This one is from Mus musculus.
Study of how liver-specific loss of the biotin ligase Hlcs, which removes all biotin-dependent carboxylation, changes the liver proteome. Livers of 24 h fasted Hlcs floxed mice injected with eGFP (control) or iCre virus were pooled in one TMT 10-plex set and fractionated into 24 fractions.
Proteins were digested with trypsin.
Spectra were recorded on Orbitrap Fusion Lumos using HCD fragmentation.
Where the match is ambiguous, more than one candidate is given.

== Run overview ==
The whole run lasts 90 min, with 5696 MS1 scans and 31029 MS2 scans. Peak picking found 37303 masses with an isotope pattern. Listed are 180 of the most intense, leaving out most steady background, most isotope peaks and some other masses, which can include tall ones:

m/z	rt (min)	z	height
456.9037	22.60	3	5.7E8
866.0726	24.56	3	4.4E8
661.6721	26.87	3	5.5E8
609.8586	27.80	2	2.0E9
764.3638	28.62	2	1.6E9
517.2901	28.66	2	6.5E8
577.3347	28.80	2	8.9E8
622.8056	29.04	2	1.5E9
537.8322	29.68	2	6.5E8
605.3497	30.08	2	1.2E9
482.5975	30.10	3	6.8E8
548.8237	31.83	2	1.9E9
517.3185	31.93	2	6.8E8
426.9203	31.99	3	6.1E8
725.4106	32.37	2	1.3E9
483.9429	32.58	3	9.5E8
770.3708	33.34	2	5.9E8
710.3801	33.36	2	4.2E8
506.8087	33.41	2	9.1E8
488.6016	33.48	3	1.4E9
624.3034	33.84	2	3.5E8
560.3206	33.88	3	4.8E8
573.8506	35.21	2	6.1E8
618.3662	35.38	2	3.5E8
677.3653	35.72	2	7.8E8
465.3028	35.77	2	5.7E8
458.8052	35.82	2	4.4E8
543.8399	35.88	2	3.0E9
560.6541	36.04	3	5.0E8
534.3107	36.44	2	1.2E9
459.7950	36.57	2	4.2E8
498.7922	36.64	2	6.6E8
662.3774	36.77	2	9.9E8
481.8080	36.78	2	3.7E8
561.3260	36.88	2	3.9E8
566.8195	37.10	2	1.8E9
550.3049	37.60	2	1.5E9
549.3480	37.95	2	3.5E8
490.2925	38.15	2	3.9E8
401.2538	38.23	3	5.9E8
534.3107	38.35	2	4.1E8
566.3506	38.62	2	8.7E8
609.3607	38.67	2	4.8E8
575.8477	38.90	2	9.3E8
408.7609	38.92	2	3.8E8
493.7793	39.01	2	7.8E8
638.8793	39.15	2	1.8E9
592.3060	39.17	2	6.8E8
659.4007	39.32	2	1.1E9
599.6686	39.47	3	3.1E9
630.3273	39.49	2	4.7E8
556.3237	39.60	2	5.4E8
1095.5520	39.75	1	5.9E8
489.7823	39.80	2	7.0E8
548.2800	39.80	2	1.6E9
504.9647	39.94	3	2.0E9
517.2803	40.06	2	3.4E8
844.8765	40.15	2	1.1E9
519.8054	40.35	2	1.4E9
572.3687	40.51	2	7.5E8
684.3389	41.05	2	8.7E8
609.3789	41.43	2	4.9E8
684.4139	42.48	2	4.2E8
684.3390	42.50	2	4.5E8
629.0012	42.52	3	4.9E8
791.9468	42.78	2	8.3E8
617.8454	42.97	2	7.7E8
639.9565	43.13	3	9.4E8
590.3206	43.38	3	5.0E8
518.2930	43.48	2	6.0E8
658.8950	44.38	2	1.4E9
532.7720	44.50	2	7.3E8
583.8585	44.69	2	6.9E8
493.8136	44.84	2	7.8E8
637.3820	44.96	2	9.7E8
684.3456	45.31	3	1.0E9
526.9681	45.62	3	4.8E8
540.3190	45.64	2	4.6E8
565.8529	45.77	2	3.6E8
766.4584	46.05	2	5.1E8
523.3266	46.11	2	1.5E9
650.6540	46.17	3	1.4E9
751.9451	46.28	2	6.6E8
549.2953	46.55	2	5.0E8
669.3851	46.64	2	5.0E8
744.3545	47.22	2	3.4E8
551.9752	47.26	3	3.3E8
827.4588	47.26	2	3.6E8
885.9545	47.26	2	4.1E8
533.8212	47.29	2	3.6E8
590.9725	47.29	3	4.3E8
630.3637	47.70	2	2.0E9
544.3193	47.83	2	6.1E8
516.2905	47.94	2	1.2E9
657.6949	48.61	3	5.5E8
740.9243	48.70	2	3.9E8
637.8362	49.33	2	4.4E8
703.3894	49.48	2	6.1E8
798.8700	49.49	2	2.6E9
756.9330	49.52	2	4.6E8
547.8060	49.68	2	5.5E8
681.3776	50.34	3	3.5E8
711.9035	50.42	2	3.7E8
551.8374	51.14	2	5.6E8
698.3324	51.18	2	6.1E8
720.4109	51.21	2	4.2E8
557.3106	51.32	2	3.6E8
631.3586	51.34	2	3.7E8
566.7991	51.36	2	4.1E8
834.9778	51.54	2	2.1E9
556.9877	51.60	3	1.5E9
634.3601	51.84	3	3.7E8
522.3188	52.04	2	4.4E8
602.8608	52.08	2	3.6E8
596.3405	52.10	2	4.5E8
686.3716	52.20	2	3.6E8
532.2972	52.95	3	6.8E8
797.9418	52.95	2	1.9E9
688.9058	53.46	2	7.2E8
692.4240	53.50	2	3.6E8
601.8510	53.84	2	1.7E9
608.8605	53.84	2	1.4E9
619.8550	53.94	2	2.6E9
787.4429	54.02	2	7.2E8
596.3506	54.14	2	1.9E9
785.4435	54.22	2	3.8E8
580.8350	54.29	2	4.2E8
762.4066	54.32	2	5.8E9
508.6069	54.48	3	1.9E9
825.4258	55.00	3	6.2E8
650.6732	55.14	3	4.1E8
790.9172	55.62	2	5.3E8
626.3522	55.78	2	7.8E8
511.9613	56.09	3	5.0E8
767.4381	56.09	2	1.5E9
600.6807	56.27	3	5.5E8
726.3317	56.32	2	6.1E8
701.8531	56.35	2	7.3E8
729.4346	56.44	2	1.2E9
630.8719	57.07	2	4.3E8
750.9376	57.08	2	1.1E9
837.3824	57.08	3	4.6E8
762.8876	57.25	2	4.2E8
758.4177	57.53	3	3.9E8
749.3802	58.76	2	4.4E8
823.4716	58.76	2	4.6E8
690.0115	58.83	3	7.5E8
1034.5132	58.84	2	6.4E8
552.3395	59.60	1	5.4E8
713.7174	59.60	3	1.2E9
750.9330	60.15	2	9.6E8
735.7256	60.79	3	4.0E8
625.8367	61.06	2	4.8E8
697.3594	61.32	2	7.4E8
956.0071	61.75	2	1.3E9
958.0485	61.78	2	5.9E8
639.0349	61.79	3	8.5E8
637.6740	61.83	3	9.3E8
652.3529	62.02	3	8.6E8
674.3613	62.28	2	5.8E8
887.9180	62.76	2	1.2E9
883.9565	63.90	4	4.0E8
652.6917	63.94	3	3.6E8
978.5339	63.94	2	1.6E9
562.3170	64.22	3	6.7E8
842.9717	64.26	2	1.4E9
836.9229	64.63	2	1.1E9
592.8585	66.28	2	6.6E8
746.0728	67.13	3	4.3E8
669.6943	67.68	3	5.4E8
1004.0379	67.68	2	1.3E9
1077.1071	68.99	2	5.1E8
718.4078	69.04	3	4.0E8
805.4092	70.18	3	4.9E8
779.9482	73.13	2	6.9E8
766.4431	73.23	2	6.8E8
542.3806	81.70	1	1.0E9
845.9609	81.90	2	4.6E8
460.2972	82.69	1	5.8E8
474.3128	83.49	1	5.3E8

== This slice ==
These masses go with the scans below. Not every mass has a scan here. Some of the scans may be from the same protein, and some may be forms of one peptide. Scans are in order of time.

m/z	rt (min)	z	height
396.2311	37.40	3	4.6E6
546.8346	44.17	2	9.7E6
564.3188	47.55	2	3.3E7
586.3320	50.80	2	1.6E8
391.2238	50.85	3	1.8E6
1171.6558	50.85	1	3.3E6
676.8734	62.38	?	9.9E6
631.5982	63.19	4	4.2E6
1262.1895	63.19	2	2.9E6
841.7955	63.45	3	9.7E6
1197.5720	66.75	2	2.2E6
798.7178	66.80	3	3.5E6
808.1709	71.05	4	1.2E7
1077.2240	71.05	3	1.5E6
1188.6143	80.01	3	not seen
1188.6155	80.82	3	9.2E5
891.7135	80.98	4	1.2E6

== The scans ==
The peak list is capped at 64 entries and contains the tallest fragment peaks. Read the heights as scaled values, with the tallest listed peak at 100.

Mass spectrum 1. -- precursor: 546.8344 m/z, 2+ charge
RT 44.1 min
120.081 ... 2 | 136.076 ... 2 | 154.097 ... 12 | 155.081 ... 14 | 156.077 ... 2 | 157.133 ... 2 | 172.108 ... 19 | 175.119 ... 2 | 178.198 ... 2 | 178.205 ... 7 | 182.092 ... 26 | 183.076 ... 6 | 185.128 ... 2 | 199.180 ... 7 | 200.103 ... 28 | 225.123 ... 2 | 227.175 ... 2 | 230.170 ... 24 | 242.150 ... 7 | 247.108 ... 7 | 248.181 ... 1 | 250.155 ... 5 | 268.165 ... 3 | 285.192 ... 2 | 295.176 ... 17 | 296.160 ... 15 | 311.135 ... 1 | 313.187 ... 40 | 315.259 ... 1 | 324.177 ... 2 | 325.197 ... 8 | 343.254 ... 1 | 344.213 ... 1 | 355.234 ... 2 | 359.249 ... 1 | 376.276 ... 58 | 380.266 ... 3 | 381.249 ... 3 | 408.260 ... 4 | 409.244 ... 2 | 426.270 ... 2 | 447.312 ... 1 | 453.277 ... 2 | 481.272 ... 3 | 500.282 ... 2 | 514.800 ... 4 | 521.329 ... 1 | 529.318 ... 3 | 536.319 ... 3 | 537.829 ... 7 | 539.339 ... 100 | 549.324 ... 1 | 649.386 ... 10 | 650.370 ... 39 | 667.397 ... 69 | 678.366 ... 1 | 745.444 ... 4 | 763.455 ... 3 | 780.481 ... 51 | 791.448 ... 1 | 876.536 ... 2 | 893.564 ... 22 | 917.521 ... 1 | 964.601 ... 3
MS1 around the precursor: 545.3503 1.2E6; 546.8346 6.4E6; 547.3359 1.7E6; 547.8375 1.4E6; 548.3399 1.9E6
Interpreted peaks: 376.276 y(1), 539.339 y(2), 667.397 y(3), 780.481 y(4), 893.564 y(5), 964.601 y(6), 200.103 b(2), 313.187 b(3), 426.270 b(4), 359.249 y(1)-NH3, 521.329 y(2)-H2O, 649.386 y(3)-H2O, 650.370 y(3)-NH3, 763.455 y(4)-NH3, 876.536 y(5)-NH3, 182.092 b(2)-H2O, 183.076 b(2)-NH3, 295.176 b(3)-H2O, 296.160 b(3)-NH3, 408.260 b(4)-H2O, 409.244 b(4)-NH3, 536.319 b(5)-H2O, 172.108 a(2), 285.192 a(3), 537.829 precursor-H2O^2, 157.133 int AL-CO, 185.128 int AL, 199.180 int LL-CO, 227.175 int LL, 242.150 int LQ, 355.234 int LLQ, 136.076 imm(Y), 230.170 whole tag
Putative peptide: QALLQYK[+229.1629] - confident
From: Peptidyl-prolyl cis-trans isomerase FKBP4 (Fkbp4, P30416)

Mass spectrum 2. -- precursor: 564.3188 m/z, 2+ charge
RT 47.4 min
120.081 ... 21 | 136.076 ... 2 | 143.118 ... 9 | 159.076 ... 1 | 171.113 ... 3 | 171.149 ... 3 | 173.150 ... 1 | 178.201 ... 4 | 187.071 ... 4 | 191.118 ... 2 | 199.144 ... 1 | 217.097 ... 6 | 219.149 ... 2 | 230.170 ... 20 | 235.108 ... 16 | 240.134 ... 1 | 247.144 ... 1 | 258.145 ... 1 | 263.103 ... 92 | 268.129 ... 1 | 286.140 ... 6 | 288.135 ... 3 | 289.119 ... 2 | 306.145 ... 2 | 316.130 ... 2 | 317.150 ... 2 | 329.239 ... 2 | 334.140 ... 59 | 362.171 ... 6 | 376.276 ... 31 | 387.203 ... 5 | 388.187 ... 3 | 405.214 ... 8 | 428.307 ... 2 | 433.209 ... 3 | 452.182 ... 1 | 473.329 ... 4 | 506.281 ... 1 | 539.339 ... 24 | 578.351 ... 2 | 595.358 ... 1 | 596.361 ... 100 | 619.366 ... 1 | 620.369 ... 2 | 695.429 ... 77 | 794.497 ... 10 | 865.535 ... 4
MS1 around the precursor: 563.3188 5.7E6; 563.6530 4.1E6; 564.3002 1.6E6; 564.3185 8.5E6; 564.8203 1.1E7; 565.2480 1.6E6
Interpreted peaks: 376.276 y(1), 539.339 y(2), 596.361 y(3), 695.429 y(4), 794.497 y(5), 865.535 y(6), 263.103 b(2), 334.140 b(3), 433.209 b(4), 578.351 y(3)-H2O, 316.130 b(3)-H2O, 235.108 a(2), 306.145 a(3), 405.214 a(4), 143.118 int AV-CO, 159.076 int DA-CO, 171.113 int AV, 171.149 int VV-CO, 187.071 int DA, 199.144 int VV, 286.140 int DAV, 120.081 imm(F), 136.076 imm(Y), 230.170 whole tag
Putative peptide: FDAVVGYK[+229.1629] - confident
From: Estradiol 17-beta-dehydrogenase 11 (Hsd17b11, Q9EQ06)

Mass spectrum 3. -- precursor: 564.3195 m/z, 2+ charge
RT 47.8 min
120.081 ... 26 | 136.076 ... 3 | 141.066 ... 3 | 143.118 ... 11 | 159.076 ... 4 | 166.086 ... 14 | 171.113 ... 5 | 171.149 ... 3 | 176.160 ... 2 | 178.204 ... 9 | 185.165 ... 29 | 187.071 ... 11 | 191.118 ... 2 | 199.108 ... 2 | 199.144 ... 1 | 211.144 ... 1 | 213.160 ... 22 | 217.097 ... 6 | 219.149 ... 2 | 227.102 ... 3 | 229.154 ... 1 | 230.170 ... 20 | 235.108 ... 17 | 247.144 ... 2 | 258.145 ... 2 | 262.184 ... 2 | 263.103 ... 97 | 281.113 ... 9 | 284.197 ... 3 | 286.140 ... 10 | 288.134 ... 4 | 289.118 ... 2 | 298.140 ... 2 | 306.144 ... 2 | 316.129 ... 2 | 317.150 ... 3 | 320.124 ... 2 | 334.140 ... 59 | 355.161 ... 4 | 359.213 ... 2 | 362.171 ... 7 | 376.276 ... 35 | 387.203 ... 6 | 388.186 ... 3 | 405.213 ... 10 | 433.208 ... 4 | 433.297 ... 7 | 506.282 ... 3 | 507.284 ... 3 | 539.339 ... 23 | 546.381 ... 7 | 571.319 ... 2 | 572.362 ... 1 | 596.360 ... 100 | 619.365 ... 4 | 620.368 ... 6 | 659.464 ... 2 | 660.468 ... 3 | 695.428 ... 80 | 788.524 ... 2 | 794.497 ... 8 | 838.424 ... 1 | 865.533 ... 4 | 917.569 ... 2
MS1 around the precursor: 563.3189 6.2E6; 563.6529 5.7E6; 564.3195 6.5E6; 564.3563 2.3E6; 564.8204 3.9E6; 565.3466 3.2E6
The same precursor as scan 2 and at about the same time. Shared peaks include scan 2's b(3), b(4), y(1), y(2), y(3), y(4), y(5) and y(6).
Interpreted peaks: 376.276 y(1), 539.339 y(2), 596.360 y(3), 695.428 y(4), 794.497 y(5), 865.533 y(6), 263.103 b(2), 334.140 b(3), 433.208 b(4), 316.129 b(3)-H2O, 235.108 a(2), 306.144 a(3), 405.213 a(4), 143.118 int AV-CO, 159.076 int DA-CO, 171.113 int AV, 171.149 int VV-CO, 187.071 int DA, 199.144 int VV, 286.140 int DAV, 120.081 imm(F), 136.076 imm(Y), 230.170 whole tag
Putative peptide: FDAVVGYK[+229.1629] - confident
From: Estradiol 17-beta-dehydrogenase 11 (Hsd17b11, Q9EQ06)

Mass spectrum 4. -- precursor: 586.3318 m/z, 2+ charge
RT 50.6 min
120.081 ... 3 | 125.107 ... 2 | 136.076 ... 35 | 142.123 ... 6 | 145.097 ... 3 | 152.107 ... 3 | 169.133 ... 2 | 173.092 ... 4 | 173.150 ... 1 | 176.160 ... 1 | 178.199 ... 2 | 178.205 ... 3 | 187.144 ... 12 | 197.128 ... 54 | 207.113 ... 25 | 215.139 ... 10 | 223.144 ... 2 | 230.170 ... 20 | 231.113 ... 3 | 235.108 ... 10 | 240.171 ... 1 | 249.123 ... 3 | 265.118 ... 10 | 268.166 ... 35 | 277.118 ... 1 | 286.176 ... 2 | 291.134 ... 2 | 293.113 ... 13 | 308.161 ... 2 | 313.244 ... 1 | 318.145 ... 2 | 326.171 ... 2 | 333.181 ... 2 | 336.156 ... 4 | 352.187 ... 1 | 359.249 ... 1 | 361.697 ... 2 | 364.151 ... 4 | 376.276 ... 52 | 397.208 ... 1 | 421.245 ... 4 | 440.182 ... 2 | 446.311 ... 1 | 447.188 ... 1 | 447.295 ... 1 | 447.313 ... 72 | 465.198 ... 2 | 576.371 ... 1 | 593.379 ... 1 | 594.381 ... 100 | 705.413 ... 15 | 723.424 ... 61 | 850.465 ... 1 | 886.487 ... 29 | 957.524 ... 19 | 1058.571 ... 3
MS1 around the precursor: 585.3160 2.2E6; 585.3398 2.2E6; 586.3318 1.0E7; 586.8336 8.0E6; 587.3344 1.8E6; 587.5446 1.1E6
Interpreted peaks: 376.276 y(1), 447.313 y(2), 594.381 y(3), 723.424 y(4), 886.487 y(5), 957.524 y(6), 1058.571 y(7), 215.139 b(2), 286.176 b(3), 359.249 y(1)-NH3, 576.371 y(3)-H2O, 705.413 y(4)-H2O, 197.128 b(2)-H2O, 268.166 b(3)-H2O, 187.144 a(2), 145.097 int TA-CO, 173.092 int TA, 207.113 int AY-CO, 235.108 int AY, 249.123 int EF-CO, 265.118 int YE-CO, 277.118 int EF, 293.113 int YE, 318.145 int TAY-H2O, 336.156 int TAY, 364.151 int AYE, 440.182 int YEF, 465.198 int TAYE, 120.081 imm(F), 136.076 imm(Y), 230.170 whole tag
Putative peptide: LTAYEFAK[+229.1629] - confident
From: Estradiol 17-beta-dehydrogenase 11 (Hsd17b11, Q9EQ06) (or a close relative)

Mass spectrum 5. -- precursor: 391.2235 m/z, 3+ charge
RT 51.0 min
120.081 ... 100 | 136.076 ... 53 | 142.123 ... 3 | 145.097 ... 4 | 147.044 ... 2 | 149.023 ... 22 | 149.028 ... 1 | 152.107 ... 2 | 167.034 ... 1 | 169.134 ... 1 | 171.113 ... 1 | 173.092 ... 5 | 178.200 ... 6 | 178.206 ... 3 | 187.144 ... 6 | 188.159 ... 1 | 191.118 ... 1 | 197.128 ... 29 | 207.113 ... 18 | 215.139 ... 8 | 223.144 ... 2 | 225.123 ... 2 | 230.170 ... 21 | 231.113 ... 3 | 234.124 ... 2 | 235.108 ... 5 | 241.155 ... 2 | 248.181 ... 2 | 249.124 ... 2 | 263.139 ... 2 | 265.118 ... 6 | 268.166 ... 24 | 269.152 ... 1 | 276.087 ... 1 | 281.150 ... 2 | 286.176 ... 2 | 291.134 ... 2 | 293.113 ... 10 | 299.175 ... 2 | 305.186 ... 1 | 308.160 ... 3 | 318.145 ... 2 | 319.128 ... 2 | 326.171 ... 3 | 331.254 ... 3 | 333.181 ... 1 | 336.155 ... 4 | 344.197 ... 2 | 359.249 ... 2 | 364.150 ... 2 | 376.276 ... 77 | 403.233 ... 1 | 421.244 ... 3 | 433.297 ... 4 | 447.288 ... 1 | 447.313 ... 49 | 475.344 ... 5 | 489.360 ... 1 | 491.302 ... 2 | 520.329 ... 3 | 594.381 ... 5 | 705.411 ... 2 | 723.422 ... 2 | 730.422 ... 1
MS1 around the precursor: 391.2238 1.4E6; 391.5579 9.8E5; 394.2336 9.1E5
Same neutral mass as scan 4, at another charge and at about the same time. Shared peaks include that scan's b(2), b(3), y(1), y(2), y(3) and y(4).
Interpreted peaks: 376.276 y(1), 447.313 y(2), 594.381 y(3), 723.422 y(4), 215.139 b(2), 286.176 b(3), 359.249 y(1)-NH3, 705.411 y(4)-H2O, 197.128 b(2)-H2O, 268.166 b(3)-H2O, 187.144 a(2), 145.097 int TA-CO, 173.092 int TA, 207.113 int AY-CO, 235.108 int AY, 265.118 int YE-CO, 293.113 int YE, 318.145 int TAY-H2O, 336.155 int TAY, 364.150 int AYE, 120.081 imm(F), 136.076 imm(Y), 230.170 whole tag
Putative peptide: LTAYEFAK[+229.1629] - confident
From: Estradiol 17-beta-dehydrogenase 11 (Hsd17b11, Q9EQ06) (or a close relative)

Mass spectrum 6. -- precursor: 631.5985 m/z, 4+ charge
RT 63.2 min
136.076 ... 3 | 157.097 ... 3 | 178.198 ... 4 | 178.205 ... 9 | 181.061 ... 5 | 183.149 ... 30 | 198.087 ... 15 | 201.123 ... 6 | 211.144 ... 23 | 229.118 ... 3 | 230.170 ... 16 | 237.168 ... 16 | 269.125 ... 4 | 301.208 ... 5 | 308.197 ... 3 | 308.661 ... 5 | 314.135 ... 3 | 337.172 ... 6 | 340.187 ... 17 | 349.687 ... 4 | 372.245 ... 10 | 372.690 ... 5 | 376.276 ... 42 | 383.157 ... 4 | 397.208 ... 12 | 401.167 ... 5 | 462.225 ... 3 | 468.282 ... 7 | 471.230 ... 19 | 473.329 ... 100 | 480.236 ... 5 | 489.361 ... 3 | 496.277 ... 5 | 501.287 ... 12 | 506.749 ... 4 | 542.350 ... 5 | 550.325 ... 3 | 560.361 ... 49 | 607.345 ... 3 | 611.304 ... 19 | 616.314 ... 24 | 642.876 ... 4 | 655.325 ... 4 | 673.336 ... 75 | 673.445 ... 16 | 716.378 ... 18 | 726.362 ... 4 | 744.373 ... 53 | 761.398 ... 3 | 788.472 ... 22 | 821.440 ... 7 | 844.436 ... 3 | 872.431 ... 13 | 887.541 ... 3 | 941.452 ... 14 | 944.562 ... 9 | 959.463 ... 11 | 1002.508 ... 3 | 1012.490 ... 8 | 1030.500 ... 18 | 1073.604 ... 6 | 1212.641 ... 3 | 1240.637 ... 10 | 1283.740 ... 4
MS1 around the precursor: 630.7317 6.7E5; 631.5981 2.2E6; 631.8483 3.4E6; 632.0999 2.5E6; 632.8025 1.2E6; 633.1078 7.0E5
Interpreted peaks: 376.276 y(1), 473.329 y(2), 237.168 y(2)^2, 560.361 y(3), 673.445 y(4), 788.472 y(5), 887.541 y(6), 944.562 y(7), 1073.604 y(8), 1283.740 y(10), 301.208 b(1), 372.245 b(2), 501.287 b(3), 616.314 b(4), 673.336 b(5), 744.373 b(6), 872.431 b(7), 959.463 b(8), 1030.500 b(9), 1240.637 b(11), 542.350 y(3)-H2O, 655.325 b(5)-H2O, 726.362 b(6)-H2O, 941.452 b(8)-H2O, 1012.490 b(9)-H2O, 716.378 a(6), 844.436 a(7), 1002.508 a(9), 1212.641 a(11), 157.097 int GV, 183.149 int PL-CO, 201.123 int IS, 211.144 int PL, 229.118 int DI, 308.197 int PLP, 340.187 int PLE, 397.208 int PLEG, 401.167 int EGVD, 496.277 int PLEGV, 550.325 int PLPLE, 607.345 int PLPLEG, 611.304 int PLEGVD, 230.170 whole tag
Putative peptide: [+229.1629]-AAEN[+0.9840]GAQSAPLPLEGVDISPK[+229.1629] - confident
From: Peptidyl-prolyl cis-trans isomerase FKBP4 (Fkbp4, P30416)

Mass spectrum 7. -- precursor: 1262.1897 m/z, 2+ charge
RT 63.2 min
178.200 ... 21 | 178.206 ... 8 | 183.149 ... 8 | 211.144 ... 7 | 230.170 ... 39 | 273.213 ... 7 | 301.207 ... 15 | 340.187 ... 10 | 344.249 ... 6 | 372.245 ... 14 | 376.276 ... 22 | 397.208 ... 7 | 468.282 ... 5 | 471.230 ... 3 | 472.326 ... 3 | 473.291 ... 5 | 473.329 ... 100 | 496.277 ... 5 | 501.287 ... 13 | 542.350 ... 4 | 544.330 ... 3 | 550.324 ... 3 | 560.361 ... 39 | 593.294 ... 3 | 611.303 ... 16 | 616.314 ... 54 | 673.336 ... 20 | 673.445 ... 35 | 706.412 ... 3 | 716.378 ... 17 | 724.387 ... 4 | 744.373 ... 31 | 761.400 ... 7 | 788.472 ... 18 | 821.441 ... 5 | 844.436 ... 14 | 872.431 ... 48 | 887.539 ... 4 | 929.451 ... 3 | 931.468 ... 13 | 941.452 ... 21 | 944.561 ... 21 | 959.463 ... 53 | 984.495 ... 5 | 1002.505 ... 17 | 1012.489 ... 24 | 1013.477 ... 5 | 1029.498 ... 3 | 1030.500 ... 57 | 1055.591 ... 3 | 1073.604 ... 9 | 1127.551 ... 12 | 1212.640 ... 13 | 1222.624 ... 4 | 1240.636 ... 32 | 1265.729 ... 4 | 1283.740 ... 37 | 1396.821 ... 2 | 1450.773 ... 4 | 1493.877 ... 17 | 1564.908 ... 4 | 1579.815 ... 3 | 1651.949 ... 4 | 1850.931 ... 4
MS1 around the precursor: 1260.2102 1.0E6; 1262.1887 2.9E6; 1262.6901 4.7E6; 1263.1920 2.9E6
Same neutral mass as scan 6, in a different charge state and at about the same time. Shared peaks include that scan's y(2), y(3), y(4), y(5), y(6), y(7), y(8) and y(10).
Interpreted peaks: 376.276 y(1), 473.329 y(2), 560.361 y(3), 673.445 y(4), 788.472 y(5), 887.539 y(6), 944.561 y(7), 1073.604 y(8), 1283.740 y(10), 1396.821 y(11), 1493.877 y(12), 1564.908 y(13), 1651.949 y(14), 301.207 b(1), 372.245 b(2), 501.287 b(3), 616.314 b(4), 673.336 b(5), 744.373 b(6), 872.431 b(7), 959.463 b(8), 1030.500 b(9), 1127.551 b(10), 1240.636 b(11), 1450.773 b(13), 1579.815 b(14), 1850.931 b(17), 542.350 y(3)-H2O, 1055.591 y(8)-H2O, 1265.729 y(10)-H2O, 941.452 b(8)-H2O, 1012.489 b(9)-H2O, 1013.477 b(9)-NH3, 1222.624 b(11)-H2O, 273.213 a(1), 344.249 a(2), 473.291 a(3), 716.378 a(6), 844.436 a(7), 931.468 a(8), 1002.505 a(9), 1212.640 a(11), 183.149 int PL-CO, 211.144 int PL, 340.187 int PLE, 397.208 int PLEG, 496.277 int PLEGV, 550.324 int PLPLE, 611.303 int PLEGVD, 230.170 whole tag
Putative peptide: [+229.1629]-AAEN[+0.9840]GAQSAPLPLEGVDISPK[+229.1629] - confident
From: Peptidyl-prolyl cis-trans isomerase FKBP4 (Fkbp4, P30416)

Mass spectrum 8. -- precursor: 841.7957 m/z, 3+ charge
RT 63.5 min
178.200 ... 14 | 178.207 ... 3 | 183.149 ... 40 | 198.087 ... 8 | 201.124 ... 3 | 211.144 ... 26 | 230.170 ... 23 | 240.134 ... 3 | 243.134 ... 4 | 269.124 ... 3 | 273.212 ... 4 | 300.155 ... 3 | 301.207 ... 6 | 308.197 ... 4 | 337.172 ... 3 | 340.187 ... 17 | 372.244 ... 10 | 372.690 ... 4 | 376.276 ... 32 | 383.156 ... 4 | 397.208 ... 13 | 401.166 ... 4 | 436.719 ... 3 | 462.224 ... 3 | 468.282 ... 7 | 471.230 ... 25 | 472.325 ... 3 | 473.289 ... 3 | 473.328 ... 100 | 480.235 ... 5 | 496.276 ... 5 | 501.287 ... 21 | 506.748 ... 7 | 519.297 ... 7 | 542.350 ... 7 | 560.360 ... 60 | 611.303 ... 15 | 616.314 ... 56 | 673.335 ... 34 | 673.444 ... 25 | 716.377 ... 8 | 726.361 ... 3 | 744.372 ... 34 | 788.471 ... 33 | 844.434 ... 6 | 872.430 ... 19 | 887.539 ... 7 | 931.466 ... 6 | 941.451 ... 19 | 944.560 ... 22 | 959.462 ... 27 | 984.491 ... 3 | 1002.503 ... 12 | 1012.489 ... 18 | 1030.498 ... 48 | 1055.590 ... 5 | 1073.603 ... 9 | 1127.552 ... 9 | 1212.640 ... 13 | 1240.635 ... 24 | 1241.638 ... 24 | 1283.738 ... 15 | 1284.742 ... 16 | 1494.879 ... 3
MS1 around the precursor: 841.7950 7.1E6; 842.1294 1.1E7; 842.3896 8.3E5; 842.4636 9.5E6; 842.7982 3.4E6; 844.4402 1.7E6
Same neutral mass as scan 6, in a different charge state and at about the same time. The peaks in common include scan 6's y(2), y(3), y(4), y(5), y(6), y(7), y(8) and y(10).
Interpreted peaks: 376.276 y(1), 473.328 y(2), 560.360 y(3), 673.444 y(4), 788.471 y(5), 887.539 y(6), 944.560 y(7), 1073.603 y(8), 1283.738 y(10), 301.207 b(1), 372.244 b(2), 501.287 b(3), 616.314 b(4), 673.335 b(5), 744.372 b(6), 872.430 b(7), 959.462 b(8), 1030.498 b(9), 1127.552 b(10), 1240.635 b(11), 542.350 y(3)-H2O, 1055.590 y(8)-H2O, 726.361 b(6)-H2O, 941.451 b(8)-H2O, 1012.489 b(9)-H2O, 273.212 a(1), 473.289 a(3), 716.377 a(6), 844.434 a(7), 931.466 a(8), 1002.503 a(9), 1212.640 a(11), 183.149 int PL-CO, 201.124 int IS, 211.144 int PL, 243.134 int LE, 300.155 int LEG, 308.197 int PLP, 340.187 int PLE, 397.208 int PLEG, 401.166 int EGVD, 496.276 int PLEGV, 611.303 int PLEGVD, 230.170 whole tag, 1241.638 b(11) iso1, 1284.742 y(10) iso1
Putative peptide: [+229.1629]-AAEN[+0.9840]GAQSAPLPLEGVDISPK[+229.1629] - confident
From: Peptidyl-prolyl cis-trans isomerase FKBP4 (Fkbp4, P30416)

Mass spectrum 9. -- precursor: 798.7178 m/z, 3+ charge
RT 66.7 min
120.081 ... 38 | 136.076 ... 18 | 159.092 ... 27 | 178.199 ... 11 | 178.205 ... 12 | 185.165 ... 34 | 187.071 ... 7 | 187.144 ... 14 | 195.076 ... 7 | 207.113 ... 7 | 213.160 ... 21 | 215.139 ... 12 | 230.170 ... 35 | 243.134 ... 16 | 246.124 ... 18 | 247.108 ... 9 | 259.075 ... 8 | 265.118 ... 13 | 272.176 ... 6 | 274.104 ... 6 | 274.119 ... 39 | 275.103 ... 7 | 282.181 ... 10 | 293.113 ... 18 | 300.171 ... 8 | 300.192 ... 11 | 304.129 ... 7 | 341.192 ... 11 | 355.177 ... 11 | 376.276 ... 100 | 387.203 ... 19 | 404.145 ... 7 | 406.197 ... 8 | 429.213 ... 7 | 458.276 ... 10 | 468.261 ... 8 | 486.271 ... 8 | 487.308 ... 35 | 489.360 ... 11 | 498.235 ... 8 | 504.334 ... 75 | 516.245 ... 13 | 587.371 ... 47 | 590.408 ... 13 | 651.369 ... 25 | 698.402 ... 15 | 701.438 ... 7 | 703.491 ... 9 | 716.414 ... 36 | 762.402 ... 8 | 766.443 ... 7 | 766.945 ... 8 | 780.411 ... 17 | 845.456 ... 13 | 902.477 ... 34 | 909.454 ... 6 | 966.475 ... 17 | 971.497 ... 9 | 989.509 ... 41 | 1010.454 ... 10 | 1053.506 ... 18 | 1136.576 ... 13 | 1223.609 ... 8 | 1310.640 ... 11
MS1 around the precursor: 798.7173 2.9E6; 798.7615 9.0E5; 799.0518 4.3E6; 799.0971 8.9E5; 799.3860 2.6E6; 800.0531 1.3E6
Interpreted peaks: 376.276 y(1), 504.334 y(2), 651.369 y(3), 780.411 y(4), 909.454 y(5), 966.475 y(6), 1053.506 y(7), 213.160 b(2), 300.192 b(3), 486.271 b(4), 487.308 y(2)-NH3, 587.371 y(3)-CH4SO, 716.414 y(4)-CH4SO, 762.402 y(4)-H2O, 845.456 y(5)-CH4SO, 902.477 y(6)-CH4SO, 989.509 y(7)-CH4SO, 1136.576 y(8)-CH4SO, 1223.609 y(9)-CH4SO, 1310.640 y(10)-CH4SO, 282.181 b(3)-H2O, 468.261 b(4)-H2O, 185.165 a(2), 458.276 a(4), 187.071 int GE, 215.139 int LE-CO, 243.134 int LE, 246.124 int SW-CO, 265.118 int EY-CO, 272.176 int WL-CO, 274.104 int SGE, 274.119 int SW, 275.103 int EY-H2O, 293.113 int EY, 300.171 int WL, 387.203 int SWL, 406.197 int LEY, 429.213 int WLE, 516.245 int SWLE, 120.081 imm(F), 136.076 imm(Y), 159.092 imm(W), 230.170 whole tag
Putative peptide: IVSWLEYESSFSGEEM[+15.9949]QK[+229.1629] - confident
From: Peptidyl-prolyl cis-trans isomerase FKBP4 (Fkbp4, P30416)

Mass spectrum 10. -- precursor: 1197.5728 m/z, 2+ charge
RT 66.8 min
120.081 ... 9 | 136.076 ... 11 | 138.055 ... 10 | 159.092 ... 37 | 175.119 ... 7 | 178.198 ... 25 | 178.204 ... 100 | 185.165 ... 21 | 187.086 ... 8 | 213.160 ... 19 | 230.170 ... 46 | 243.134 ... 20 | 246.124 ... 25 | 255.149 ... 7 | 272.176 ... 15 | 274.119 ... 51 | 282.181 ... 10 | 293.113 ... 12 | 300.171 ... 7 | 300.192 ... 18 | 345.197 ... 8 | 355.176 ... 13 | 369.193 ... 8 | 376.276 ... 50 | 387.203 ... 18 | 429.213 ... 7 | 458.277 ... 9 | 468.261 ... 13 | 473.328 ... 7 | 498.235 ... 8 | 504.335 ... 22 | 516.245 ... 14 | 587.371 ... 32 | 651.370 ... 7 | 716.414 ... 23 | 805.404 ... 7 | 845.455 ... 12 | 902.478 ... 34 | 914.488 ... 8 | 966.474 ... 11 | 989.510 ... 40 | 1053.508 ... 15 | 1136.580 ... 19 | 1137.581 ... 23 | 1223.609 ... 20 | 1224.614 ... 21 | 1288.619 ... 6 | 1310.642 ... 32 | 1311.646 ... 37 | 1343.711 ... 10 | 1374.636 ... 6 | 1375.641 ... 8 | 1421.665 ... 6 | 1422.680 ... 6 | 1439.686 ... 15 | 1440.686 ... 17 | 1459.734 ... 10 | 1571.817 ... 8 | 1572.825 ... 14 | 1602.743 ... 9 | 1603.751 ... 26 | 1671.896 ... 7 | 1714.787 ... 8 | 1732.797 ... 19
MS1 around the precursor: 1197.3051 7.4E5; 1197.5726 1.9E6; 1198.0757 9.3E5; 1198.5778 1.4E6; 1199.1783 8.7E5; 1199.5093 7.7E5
Same neutral mass as scan 9, in a different charge state and at about the same time. Recurring here: that scan's b(2), b(3), y(1), y(2), y(3), y(6) and y(7).
Interpreted peaks: 376.276 y(1), 504.335 y(2), 651.370 y(3), 966.474 y(6), 1053.508 y(7), 1374.636 y(10), 213.160 b(2), 300.192 b(3), 587.371 y(3)-CH4SO, 716.414 y(4)-CH4SO, 845.455 y(5)-CH4SO, 902.478 y(6)-CH4SO, 989.510 y(7)-CH4SO, 1136.580 y(8)-CH4SO, 1223.609 y(9)-CH4SO, 1310.642 y(10)-CH4SO, 1439.686 y(11)-CH4SO, 1602.743 y(12)-CH4SO, 282.181 b(3)-H2O, 468.261 b(4)-H2O, 185.165 a(2), 369.193 int SWL-H2O, 387.203 int SWL, 429.213 int WLE, 516.245 int SWLE, 120.081 imm(F), 136.076 imm(Y), 159.092 imm(W), 230.170 whole tag, 1137.581 y(8)-CH4SO iso1, 1224.614 y(9)-CH4SO iso1, 1311.646 y(10)-CH4SO iso1, 1375.641 y(10) iso1, 1440.686 y(11)-CH4SO iso1
Putative peptide: IVSWLEYESSFSGEEM[+15.9949]QK[+229.1629] - fairly confident
From: Peptidyl-prolyl cis-trans isomerase FKBP4 (Fkbp4, P30416)

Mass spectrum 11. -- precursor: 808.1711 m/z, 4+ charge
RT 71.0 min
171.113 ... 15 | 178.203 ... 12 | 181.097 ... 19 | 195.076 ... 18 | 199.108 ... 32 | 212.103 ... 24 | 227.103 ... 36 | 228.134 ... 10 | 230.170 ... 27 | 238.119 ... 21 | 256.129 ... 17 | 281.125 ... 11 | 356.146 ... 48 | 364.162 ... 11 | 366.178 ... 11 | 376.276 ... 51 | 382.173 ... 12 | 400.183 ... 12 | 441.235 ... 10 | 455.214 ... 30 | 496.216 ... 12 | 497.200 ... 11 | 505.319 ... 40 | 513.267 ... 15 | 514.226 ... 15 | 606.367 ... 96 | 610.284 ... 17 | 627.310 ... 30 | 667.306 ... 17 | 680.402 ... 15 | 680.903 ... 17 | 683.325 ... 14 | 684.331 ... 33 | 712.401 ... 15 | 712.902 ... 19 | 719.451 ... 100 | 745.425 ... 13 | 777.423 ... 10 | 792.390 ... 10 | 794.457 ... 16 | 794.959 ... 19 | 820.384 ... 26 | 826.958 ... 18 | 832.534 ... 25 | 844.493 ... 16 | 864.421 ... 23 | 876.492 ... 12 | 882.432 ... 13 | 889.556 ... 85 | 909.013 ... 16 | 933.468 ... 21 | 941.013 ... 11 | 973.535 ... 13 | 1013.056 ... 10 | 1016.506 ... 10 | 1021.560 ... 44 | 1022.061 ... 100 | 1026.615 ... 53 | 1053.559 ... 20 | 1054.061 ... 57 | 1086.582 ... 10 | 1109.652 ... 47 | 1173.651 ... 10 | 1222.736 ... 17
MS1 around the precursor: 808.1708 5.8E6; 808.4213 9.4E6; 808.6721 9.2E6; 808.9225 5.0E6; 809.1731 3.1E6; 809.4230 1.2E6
Interpreted peaks: 376.276 y(1), 505.319 y(2), 606.367 y(3), 719.451 y(4), 832.534 y(5), 889.556 y(6), 1026.615 y(7), 1173.651 y(8), 712.401 y(10)^2, 1053.559 y(16)^2, 212.103 b(2), 400.183 b(4), 514.226 b(5), 627.310 b(6), 684.331 b(7), 882.432 b(9), 1109.652 y(8)-CH4SO, 1222.736 y(9)-CH4SO, 680.402 y(10)-CH4SO^2, 1021.560 y(16)-CH4SO^2, 195.076 b(2)-NH3, 281.125 b(3)-H2O, 382.173 b(4)-H2O, 496.216 b(5)-H2O, 497.200 b(5)-NH3, 610.284 b(6)-NH3, 667.306 b(7)-NH3, 864.421 b(9)-H2O, 171.113 int LG, 181.097 int PT-H2O, 199.108 int PT, 227.103 int EP, 228.134 int NL, 238.119 int GPT-H2O, 256.129 int GPT, 356.146 int EPE, 366.178 int VEH, 441.235 int PTLE, 455.214 int PEEV, 513.267 int PSTNL, 683.325 int PEEVVE, 230.170 whole tag, 680.903 y(10)-CH4SO^2 iso1, 712.902 y(10)^2 iso1, 1022.061 y(16)-CH4SO^2 iso1
Putative peptide: NPSTNLGPTLEPEEVVEHLM[+15.9949]HGILTEK[+229.1629] - confident
From: Estradiol 17-beta-dehydrogenase 11 (Hsd17b11, Q9EQ06)

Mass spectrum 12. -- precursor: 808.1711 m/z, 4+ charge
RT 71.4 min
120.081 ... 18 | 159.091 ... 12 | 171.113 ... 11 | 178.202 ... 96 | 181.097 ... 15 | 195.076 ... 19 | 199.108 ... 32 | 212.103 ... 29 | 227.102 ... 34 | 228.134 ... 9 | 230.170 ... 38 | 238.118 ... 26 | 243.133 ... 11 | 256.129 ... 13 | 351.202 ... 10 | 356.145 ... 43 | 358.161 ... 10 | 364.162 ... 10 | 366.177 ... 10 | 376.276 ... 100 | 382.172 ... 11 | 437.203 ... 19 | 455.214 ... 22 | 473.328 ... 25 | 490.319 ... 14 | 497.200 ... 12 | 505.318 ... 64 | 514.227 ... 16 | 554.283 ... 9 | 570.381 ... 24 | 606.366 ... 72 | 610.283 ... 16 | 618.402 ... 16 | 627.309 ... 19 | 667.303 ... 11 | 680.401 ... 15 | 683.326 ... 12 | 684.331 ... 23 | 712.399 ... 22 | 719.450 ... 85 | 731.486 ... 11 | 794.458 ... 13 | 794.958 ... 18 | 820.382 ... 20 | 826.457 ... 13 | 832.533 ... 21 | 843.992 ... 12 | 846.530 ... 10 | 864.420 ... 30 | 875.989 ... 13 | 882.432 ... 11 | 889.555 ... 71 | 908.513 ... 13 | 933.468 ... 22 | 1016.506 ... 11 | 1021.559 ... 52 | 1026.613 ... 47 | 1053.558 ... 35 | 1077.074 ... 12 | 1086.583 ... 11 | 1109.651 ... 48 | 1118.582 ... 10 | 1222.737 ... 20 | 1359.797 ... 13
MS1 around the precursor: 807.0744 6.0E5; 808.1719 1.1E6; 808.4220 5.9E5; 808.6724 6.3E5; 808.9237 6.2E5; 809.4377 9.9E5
Same precursor as scan 11 and at about the same time. Shared peaks include scan 11's y(2), y(3), y(4), y(5), y(6), y(7), y(10)^2 and y(16)^2.
Interpreted peaks: 376.276 y(1), 505.318 y(2), 606.366 y(3), 719.450 y(4), 832.533 y(5), 889.555 y(6), 1026.613 y(7), 712.399 y(10)^2, 826.457 y(12)^2, 875.989 y(13)^2, 1053.558 y(16)^2, 212.103 b(2), 514.227 b(5), 627.309 b(6), 684.331 b(7), 882.432 b(9), 1109.651 y(8)-CH4SO, 1222.737 y(9)-CH4SO, 1359.797 y(10)-CH4SO, 680.401 y(10)-CH4SO^2, 794.458 y(12)-CH4SO^2, 843.992 y(13)-CH4SO^2, 1021.559 y(16)-CH4SO^2, 195.076 b(2)-NH3, 382.172 b(4)-H2O, 497.200 b(5)-NH3, 610.283 b(6)-NH3, 667.303 b(7)-NH3, 864.420 b(9)-H2O, 171.113 int LG, 181.097 int PT-H2O, 199.108 int PT, 227.102 int EP, 228.134 int NL, 238.118 int GPT-H2O, 243.133 int LE, 256.129 int GPT, 356.145 int EPE, 358.161 int EEV, 366.177 int VEH, 455.214 int PEEV, 554.283 int PEEVV, 683.326 int PEEVVE, 230.170 whole tag, 794.958 y(12)-CH4SO^2 iso1
Putative peptide: NPSTNLGPTLEPEEVVEHLM[+15.9949]HGILTEK[+229.1629] - fairly confident
From: Estradiol 17-beta-dehydrogenase 11 (Hsd17b11, Q9EQ06)

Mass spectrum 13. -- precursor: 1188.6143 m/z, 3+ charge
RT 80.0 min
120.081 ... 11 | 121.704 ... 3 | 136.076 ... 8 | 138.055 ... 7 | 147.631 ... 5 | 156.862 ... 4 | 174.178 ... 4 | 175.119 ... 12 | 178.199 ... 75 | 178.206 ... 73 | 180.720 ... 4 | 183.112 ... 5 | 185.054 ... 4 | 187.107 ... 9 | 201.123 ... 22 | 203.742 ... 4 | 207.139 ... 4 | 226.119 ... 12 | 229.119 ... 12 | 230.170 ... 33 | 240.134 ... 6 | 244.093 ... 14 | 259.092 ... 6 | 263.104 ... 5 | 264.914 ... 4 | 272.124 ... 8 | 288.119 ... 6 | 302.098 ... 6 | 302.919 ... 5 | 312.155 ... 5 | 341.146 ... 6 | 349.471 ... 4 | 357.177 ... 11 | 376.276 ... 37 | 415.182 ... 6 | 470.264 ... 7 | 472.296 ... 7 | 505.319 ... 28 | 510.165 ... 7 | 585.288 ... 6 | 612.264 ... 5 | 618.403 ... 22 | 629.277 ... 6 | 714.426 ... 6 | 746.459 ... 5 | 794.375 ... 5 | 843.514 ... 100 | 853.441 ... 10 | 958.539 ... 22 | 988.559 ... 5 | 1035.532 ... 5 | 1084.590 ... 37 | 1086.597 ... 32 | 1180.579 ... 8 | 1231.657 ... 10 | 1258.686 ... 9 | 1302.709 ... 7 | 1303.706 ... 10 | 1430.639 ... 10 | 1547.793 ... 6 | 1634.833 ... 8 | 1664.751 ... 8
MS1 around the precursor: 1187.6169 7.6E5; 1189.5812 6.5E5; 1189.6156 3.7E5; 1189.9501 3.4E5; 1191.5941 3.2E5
Interpreted peaks: 376.276 y(1), 505.319 y(2), 618.403 y(3), 746.459 y(4), 843.514 y(5), 958.539 y(6), 1086.597 y(7), 1258.686 y(9), 259.092 b(2), 415.182 b(4), 629.277 b(6), 272.124 int VGD, 288.119 int TAD, 341.146 int QDP, 120.081 imm(F), 136.076 imm(Y), 230.170 whole tag
Putative peptide: EEVGDVSILVNNAGVVYTADLFATQDPQIEK[+229.1629] - fairly confident
From: Estradiol 17-beta-dehydrogenase 11 (Hsd17b11, Q9EQ06)

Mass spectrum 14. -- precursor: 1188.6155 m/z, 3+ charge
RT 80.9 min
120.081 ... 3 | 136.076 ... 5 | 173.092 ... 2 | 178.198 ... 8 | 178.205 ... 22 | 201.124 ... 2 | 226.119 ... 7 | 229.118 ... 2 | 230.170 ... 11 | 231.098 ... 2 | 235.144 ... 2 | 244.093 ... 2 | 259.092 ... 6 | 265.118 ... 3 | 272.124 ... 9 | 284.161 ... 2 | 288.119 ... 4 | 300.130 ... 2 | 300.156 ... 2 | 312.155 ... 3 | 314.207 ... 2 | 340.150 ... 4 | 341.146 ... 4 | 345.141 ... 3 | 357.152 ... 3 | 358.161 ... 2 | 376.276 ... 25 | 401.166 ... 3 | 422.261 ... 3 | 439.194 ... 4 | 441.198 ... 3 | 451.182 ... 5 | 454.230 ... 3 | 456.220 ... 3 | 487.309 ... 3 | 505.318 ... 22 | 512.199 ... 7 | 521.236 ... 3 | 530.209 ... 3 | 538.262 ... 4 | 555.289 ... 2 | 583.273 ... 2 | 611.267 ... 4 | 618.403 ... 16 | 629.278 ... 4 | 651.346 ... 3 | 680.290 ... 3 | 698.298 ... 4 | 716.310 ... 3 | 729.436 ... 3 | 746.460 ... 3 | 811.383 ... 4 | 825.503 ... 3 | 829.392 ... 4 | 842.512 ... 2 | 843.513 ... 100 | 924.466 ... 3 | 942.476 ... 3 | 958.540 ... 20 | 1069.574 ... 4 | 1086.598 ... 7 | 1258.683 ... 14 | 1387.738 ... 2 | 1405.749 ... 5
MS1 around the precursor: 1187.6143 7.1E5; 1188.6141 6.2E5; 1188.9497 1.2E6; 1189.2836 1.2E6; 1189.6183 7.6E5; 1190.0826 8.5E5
The same precursor as scan 13. The peaks in common include scan 13's y(1), y(2), y(3), y(4), y(5), y(6), y(7) and y(9).
Interpreted peaks: 376.276 y(1), 505.318 y(2), 618.403 y(3), 746.460 y(4), 843.513 y(5), 422.261 y(5)^2, 958.540 y(6), 1086.598 y(7), 1258.683 y(9), 1405.749 y(10), 259.092 b(2), 358.161 b(3), 530.209 b(5), 629.278 b(6), 716.310 b(7), 829.392 b(8), 942.476 b(9), 487.309 y(2)-H2O, 729.436 y(4)-NH3, 825.503 y(5)-H2O, 1069.574 y(7)-NH3, 1387.738 y(10)-H2O, 340.150 b(3)-H2O, 512.199 b(5)-H2O, 611.267 b(6)-H2O, 698.298 b(7)-H2O, 811.383 b(8)-H2O, 924.466 b(9)-H2O, 231.098 a(2), 173.092 int TA, 201.124 int SI, 226.119 int PQ, 229.118 int EV, 244.093 int QD, 265.118 int YT, 272.124 int VGD, 288.119 int TAD, 300.130 int NNA, 300.156 int ADL, 314.207 int SIL, 341.146 int QDP, 345.141 int TQD, 357.152 int NNAG, 401.166 int EVGD, 451.182 int YTAD, 454.230 int DPQI, 120.081 imm(F), 136.076 imm(Y), 230.170 whole tag
Putative peptide: EEVGDVSILVNNAGVVYTADLFATQDPQIEK[+229.1629] - confident
From: Estradiol 17-beta-dehydrogenase 11 (Hsd17b11, Q9EQ06)

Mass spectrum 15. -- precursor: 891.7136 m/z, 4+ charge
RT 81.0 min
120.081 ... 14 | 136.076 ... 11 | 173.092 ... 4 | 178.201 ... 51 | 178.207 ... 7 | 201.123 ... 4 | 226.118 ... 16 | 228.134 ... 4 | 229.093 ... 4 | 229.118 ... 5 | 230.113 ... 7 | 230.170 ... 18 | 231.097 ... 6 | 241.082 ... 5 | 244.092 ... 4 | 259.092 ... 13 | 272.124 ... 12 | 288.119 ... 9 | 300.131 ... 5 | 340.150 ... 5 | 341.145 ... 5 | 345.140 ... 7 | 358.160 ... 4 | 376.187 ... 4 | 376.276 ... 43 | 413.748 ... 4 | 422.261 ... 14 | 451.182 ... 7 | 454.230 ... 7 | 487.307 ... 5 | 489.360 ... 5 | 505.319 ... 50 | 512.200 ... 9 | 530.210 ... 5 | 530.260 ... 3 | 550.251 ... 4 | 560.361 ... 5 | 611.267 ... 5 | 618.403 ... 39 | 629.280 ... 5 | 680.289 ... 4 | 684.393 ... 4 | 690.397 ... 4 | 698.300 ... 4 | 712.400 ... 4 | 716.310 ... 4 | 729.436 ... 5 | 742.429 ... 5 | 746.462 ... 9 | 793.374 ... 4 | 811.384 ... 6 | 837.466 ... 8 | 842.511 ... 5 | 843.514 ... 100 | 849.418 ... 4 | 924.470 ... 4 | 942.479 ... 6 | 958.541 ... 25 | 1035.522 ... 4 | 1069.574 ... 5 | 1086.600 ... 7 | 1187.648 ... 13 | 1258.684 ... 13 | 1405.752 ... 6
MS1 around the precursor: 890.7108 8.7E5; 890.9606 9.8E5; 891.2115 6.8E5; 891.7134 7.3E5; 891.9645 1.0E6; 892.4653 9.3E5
The same neutral mass as scan 14, at another charge and at about the same time. Shared peaks include that scan's y(3), y(4), y(5), y(5)^2, y(6), y(7), y(9) and y(10).
Interpreted peaks: 376.276 y(1), 505.319 y(2), 618.403 y(3), 746.462 y(4), 843.514 y(5), 422.261 y(5)^2, 958.541 y(6), 1086.600 y(7), 1187.648 y(8), 1258.684 y(9), 1405.752 y(10), 259.092 b(2), 358.160 b(3), 530.210 b(5), 629.280 b(6), 716.310 b(7), 942.479 b(9), 487.307 y(2)-H2O, 729.436 y(4)-NH3, 413.748 y(5)-NH3^2, 1069.574 y(7)-NH3, 241.082 b(2)-H2O, 340.150 b(3)-H2O, 512.200 b(5)-H2O, 611.267 b(6)-H2O, 698.300 b(7)-H2O, 811.384 b(8)-H2O, 924.470 b(9)-H2O, 231.097 a(2), 173.092 int TA, 201.123 int SI, 226.118 int PQ, 228.134 int AGV, 229.093 int NN, 229.118 int EV, 230.113 int TQ, 244.092 int QD, 272.124 int VGD, 288.119 int TAD, 300.131 int NNA, 341.145 int QDP, 345.140 int TQD, 376.187 int DLF, 451.182 int YTAD, 454.230 int DPQI, 120.081 imm(F), 136.076 imm(Y), 230.170 whole tag
Putative peptide: EEVGDVSILVNNAGVVYTADLFATQDPQIEK[+229.1629] - confident
From: Estradiol 17-beta-dehydrogenase 11 (Hsd17b11, Q9EQ06)

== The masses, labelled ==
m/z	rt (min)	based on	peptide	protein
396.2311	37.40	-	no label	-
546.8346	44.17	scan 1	QALLQYK[+229.1629]	Fkbp4
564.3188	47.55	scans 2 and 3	FDAVVGYK[+229.1629]	Hsd17b11
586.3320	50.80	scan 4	LTAYEFAK[+229.1629]	Hsd17b11 (or a close relative)
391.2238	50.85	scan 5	LTAYEFAK[+229.1629]	Hsd17b11 (or a close relative)
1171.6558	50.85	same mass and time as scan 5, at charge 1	LTAYEFAK[+229.1629]	Hsd17b11 (or a close relative)
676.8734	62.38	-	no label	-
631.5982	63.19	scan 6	[+229.1629]-AAEN[+0.9840]GAQSAPLPLEGVDISPK[+229.1629]	Fkbp4
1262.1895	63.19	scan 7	[+229.1629]-AAEN[+0.9840]GAQSAPLPLEGVDISPK[+229.1629]	Fkbp4
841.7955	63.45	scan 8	[+229.1629]-AAEN[+0.9840]GAQSAPLPLEGVDISPK[+229.1629]	Fkbp4
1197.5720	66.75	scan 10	IVSWLEYESSFSGEEM[+15.9949]QK[+229.1629]	Fkbp4
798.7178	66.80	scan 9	IVSWLEYESSFSGEEM[+15.9949]QK[+229.1629]	Fkbp4
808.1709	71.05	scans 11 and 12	NPSTNLGPTLEPEEVVEHLM[+15.9949]HGILTEK[+229.1629]	Hsd17b11
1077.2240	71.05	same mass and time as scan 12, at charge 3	NPSTNLGPTLEPEEVVEHLM[+15.9949]HGILTEK[+229.1629]	Hsd17b11
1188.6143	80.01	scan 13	EEVGDVSILVNNAGVVYTADLFATQDPQIEK[+229.1629]	Hsd17b11
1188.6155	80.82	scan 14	EEVGDVSILVNNAGVVYTADLFATQDPQIEK[+229.1629]	Hsd17b11
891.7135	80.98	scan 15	EEVGDVSILVNNAGVVYTADLFATQDPQIEK[+229.1629]	Hsd17b11

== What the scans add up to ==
- Scans 1, 6, 7, 8, 9 and 10: 3 peptides of Peptidyl-prolyl cis-trans isomerase FKBP4 (Fkbp4, P30416). These scans cover residues 8-28, 288-294 and 296-313 of its 458 residues.
- Scans 2, 3, 4, 5, 11, 12, 13, 14 and 15: 4 peptides of Estradiol 17-beta-dehydrogenase 11 (Hsd17b11, Q9EQ06). These scans cover residues 51-58, 109-139, 228-254 and 289-296 of its 298 residues. 1 of the peptides could also come from a close relative.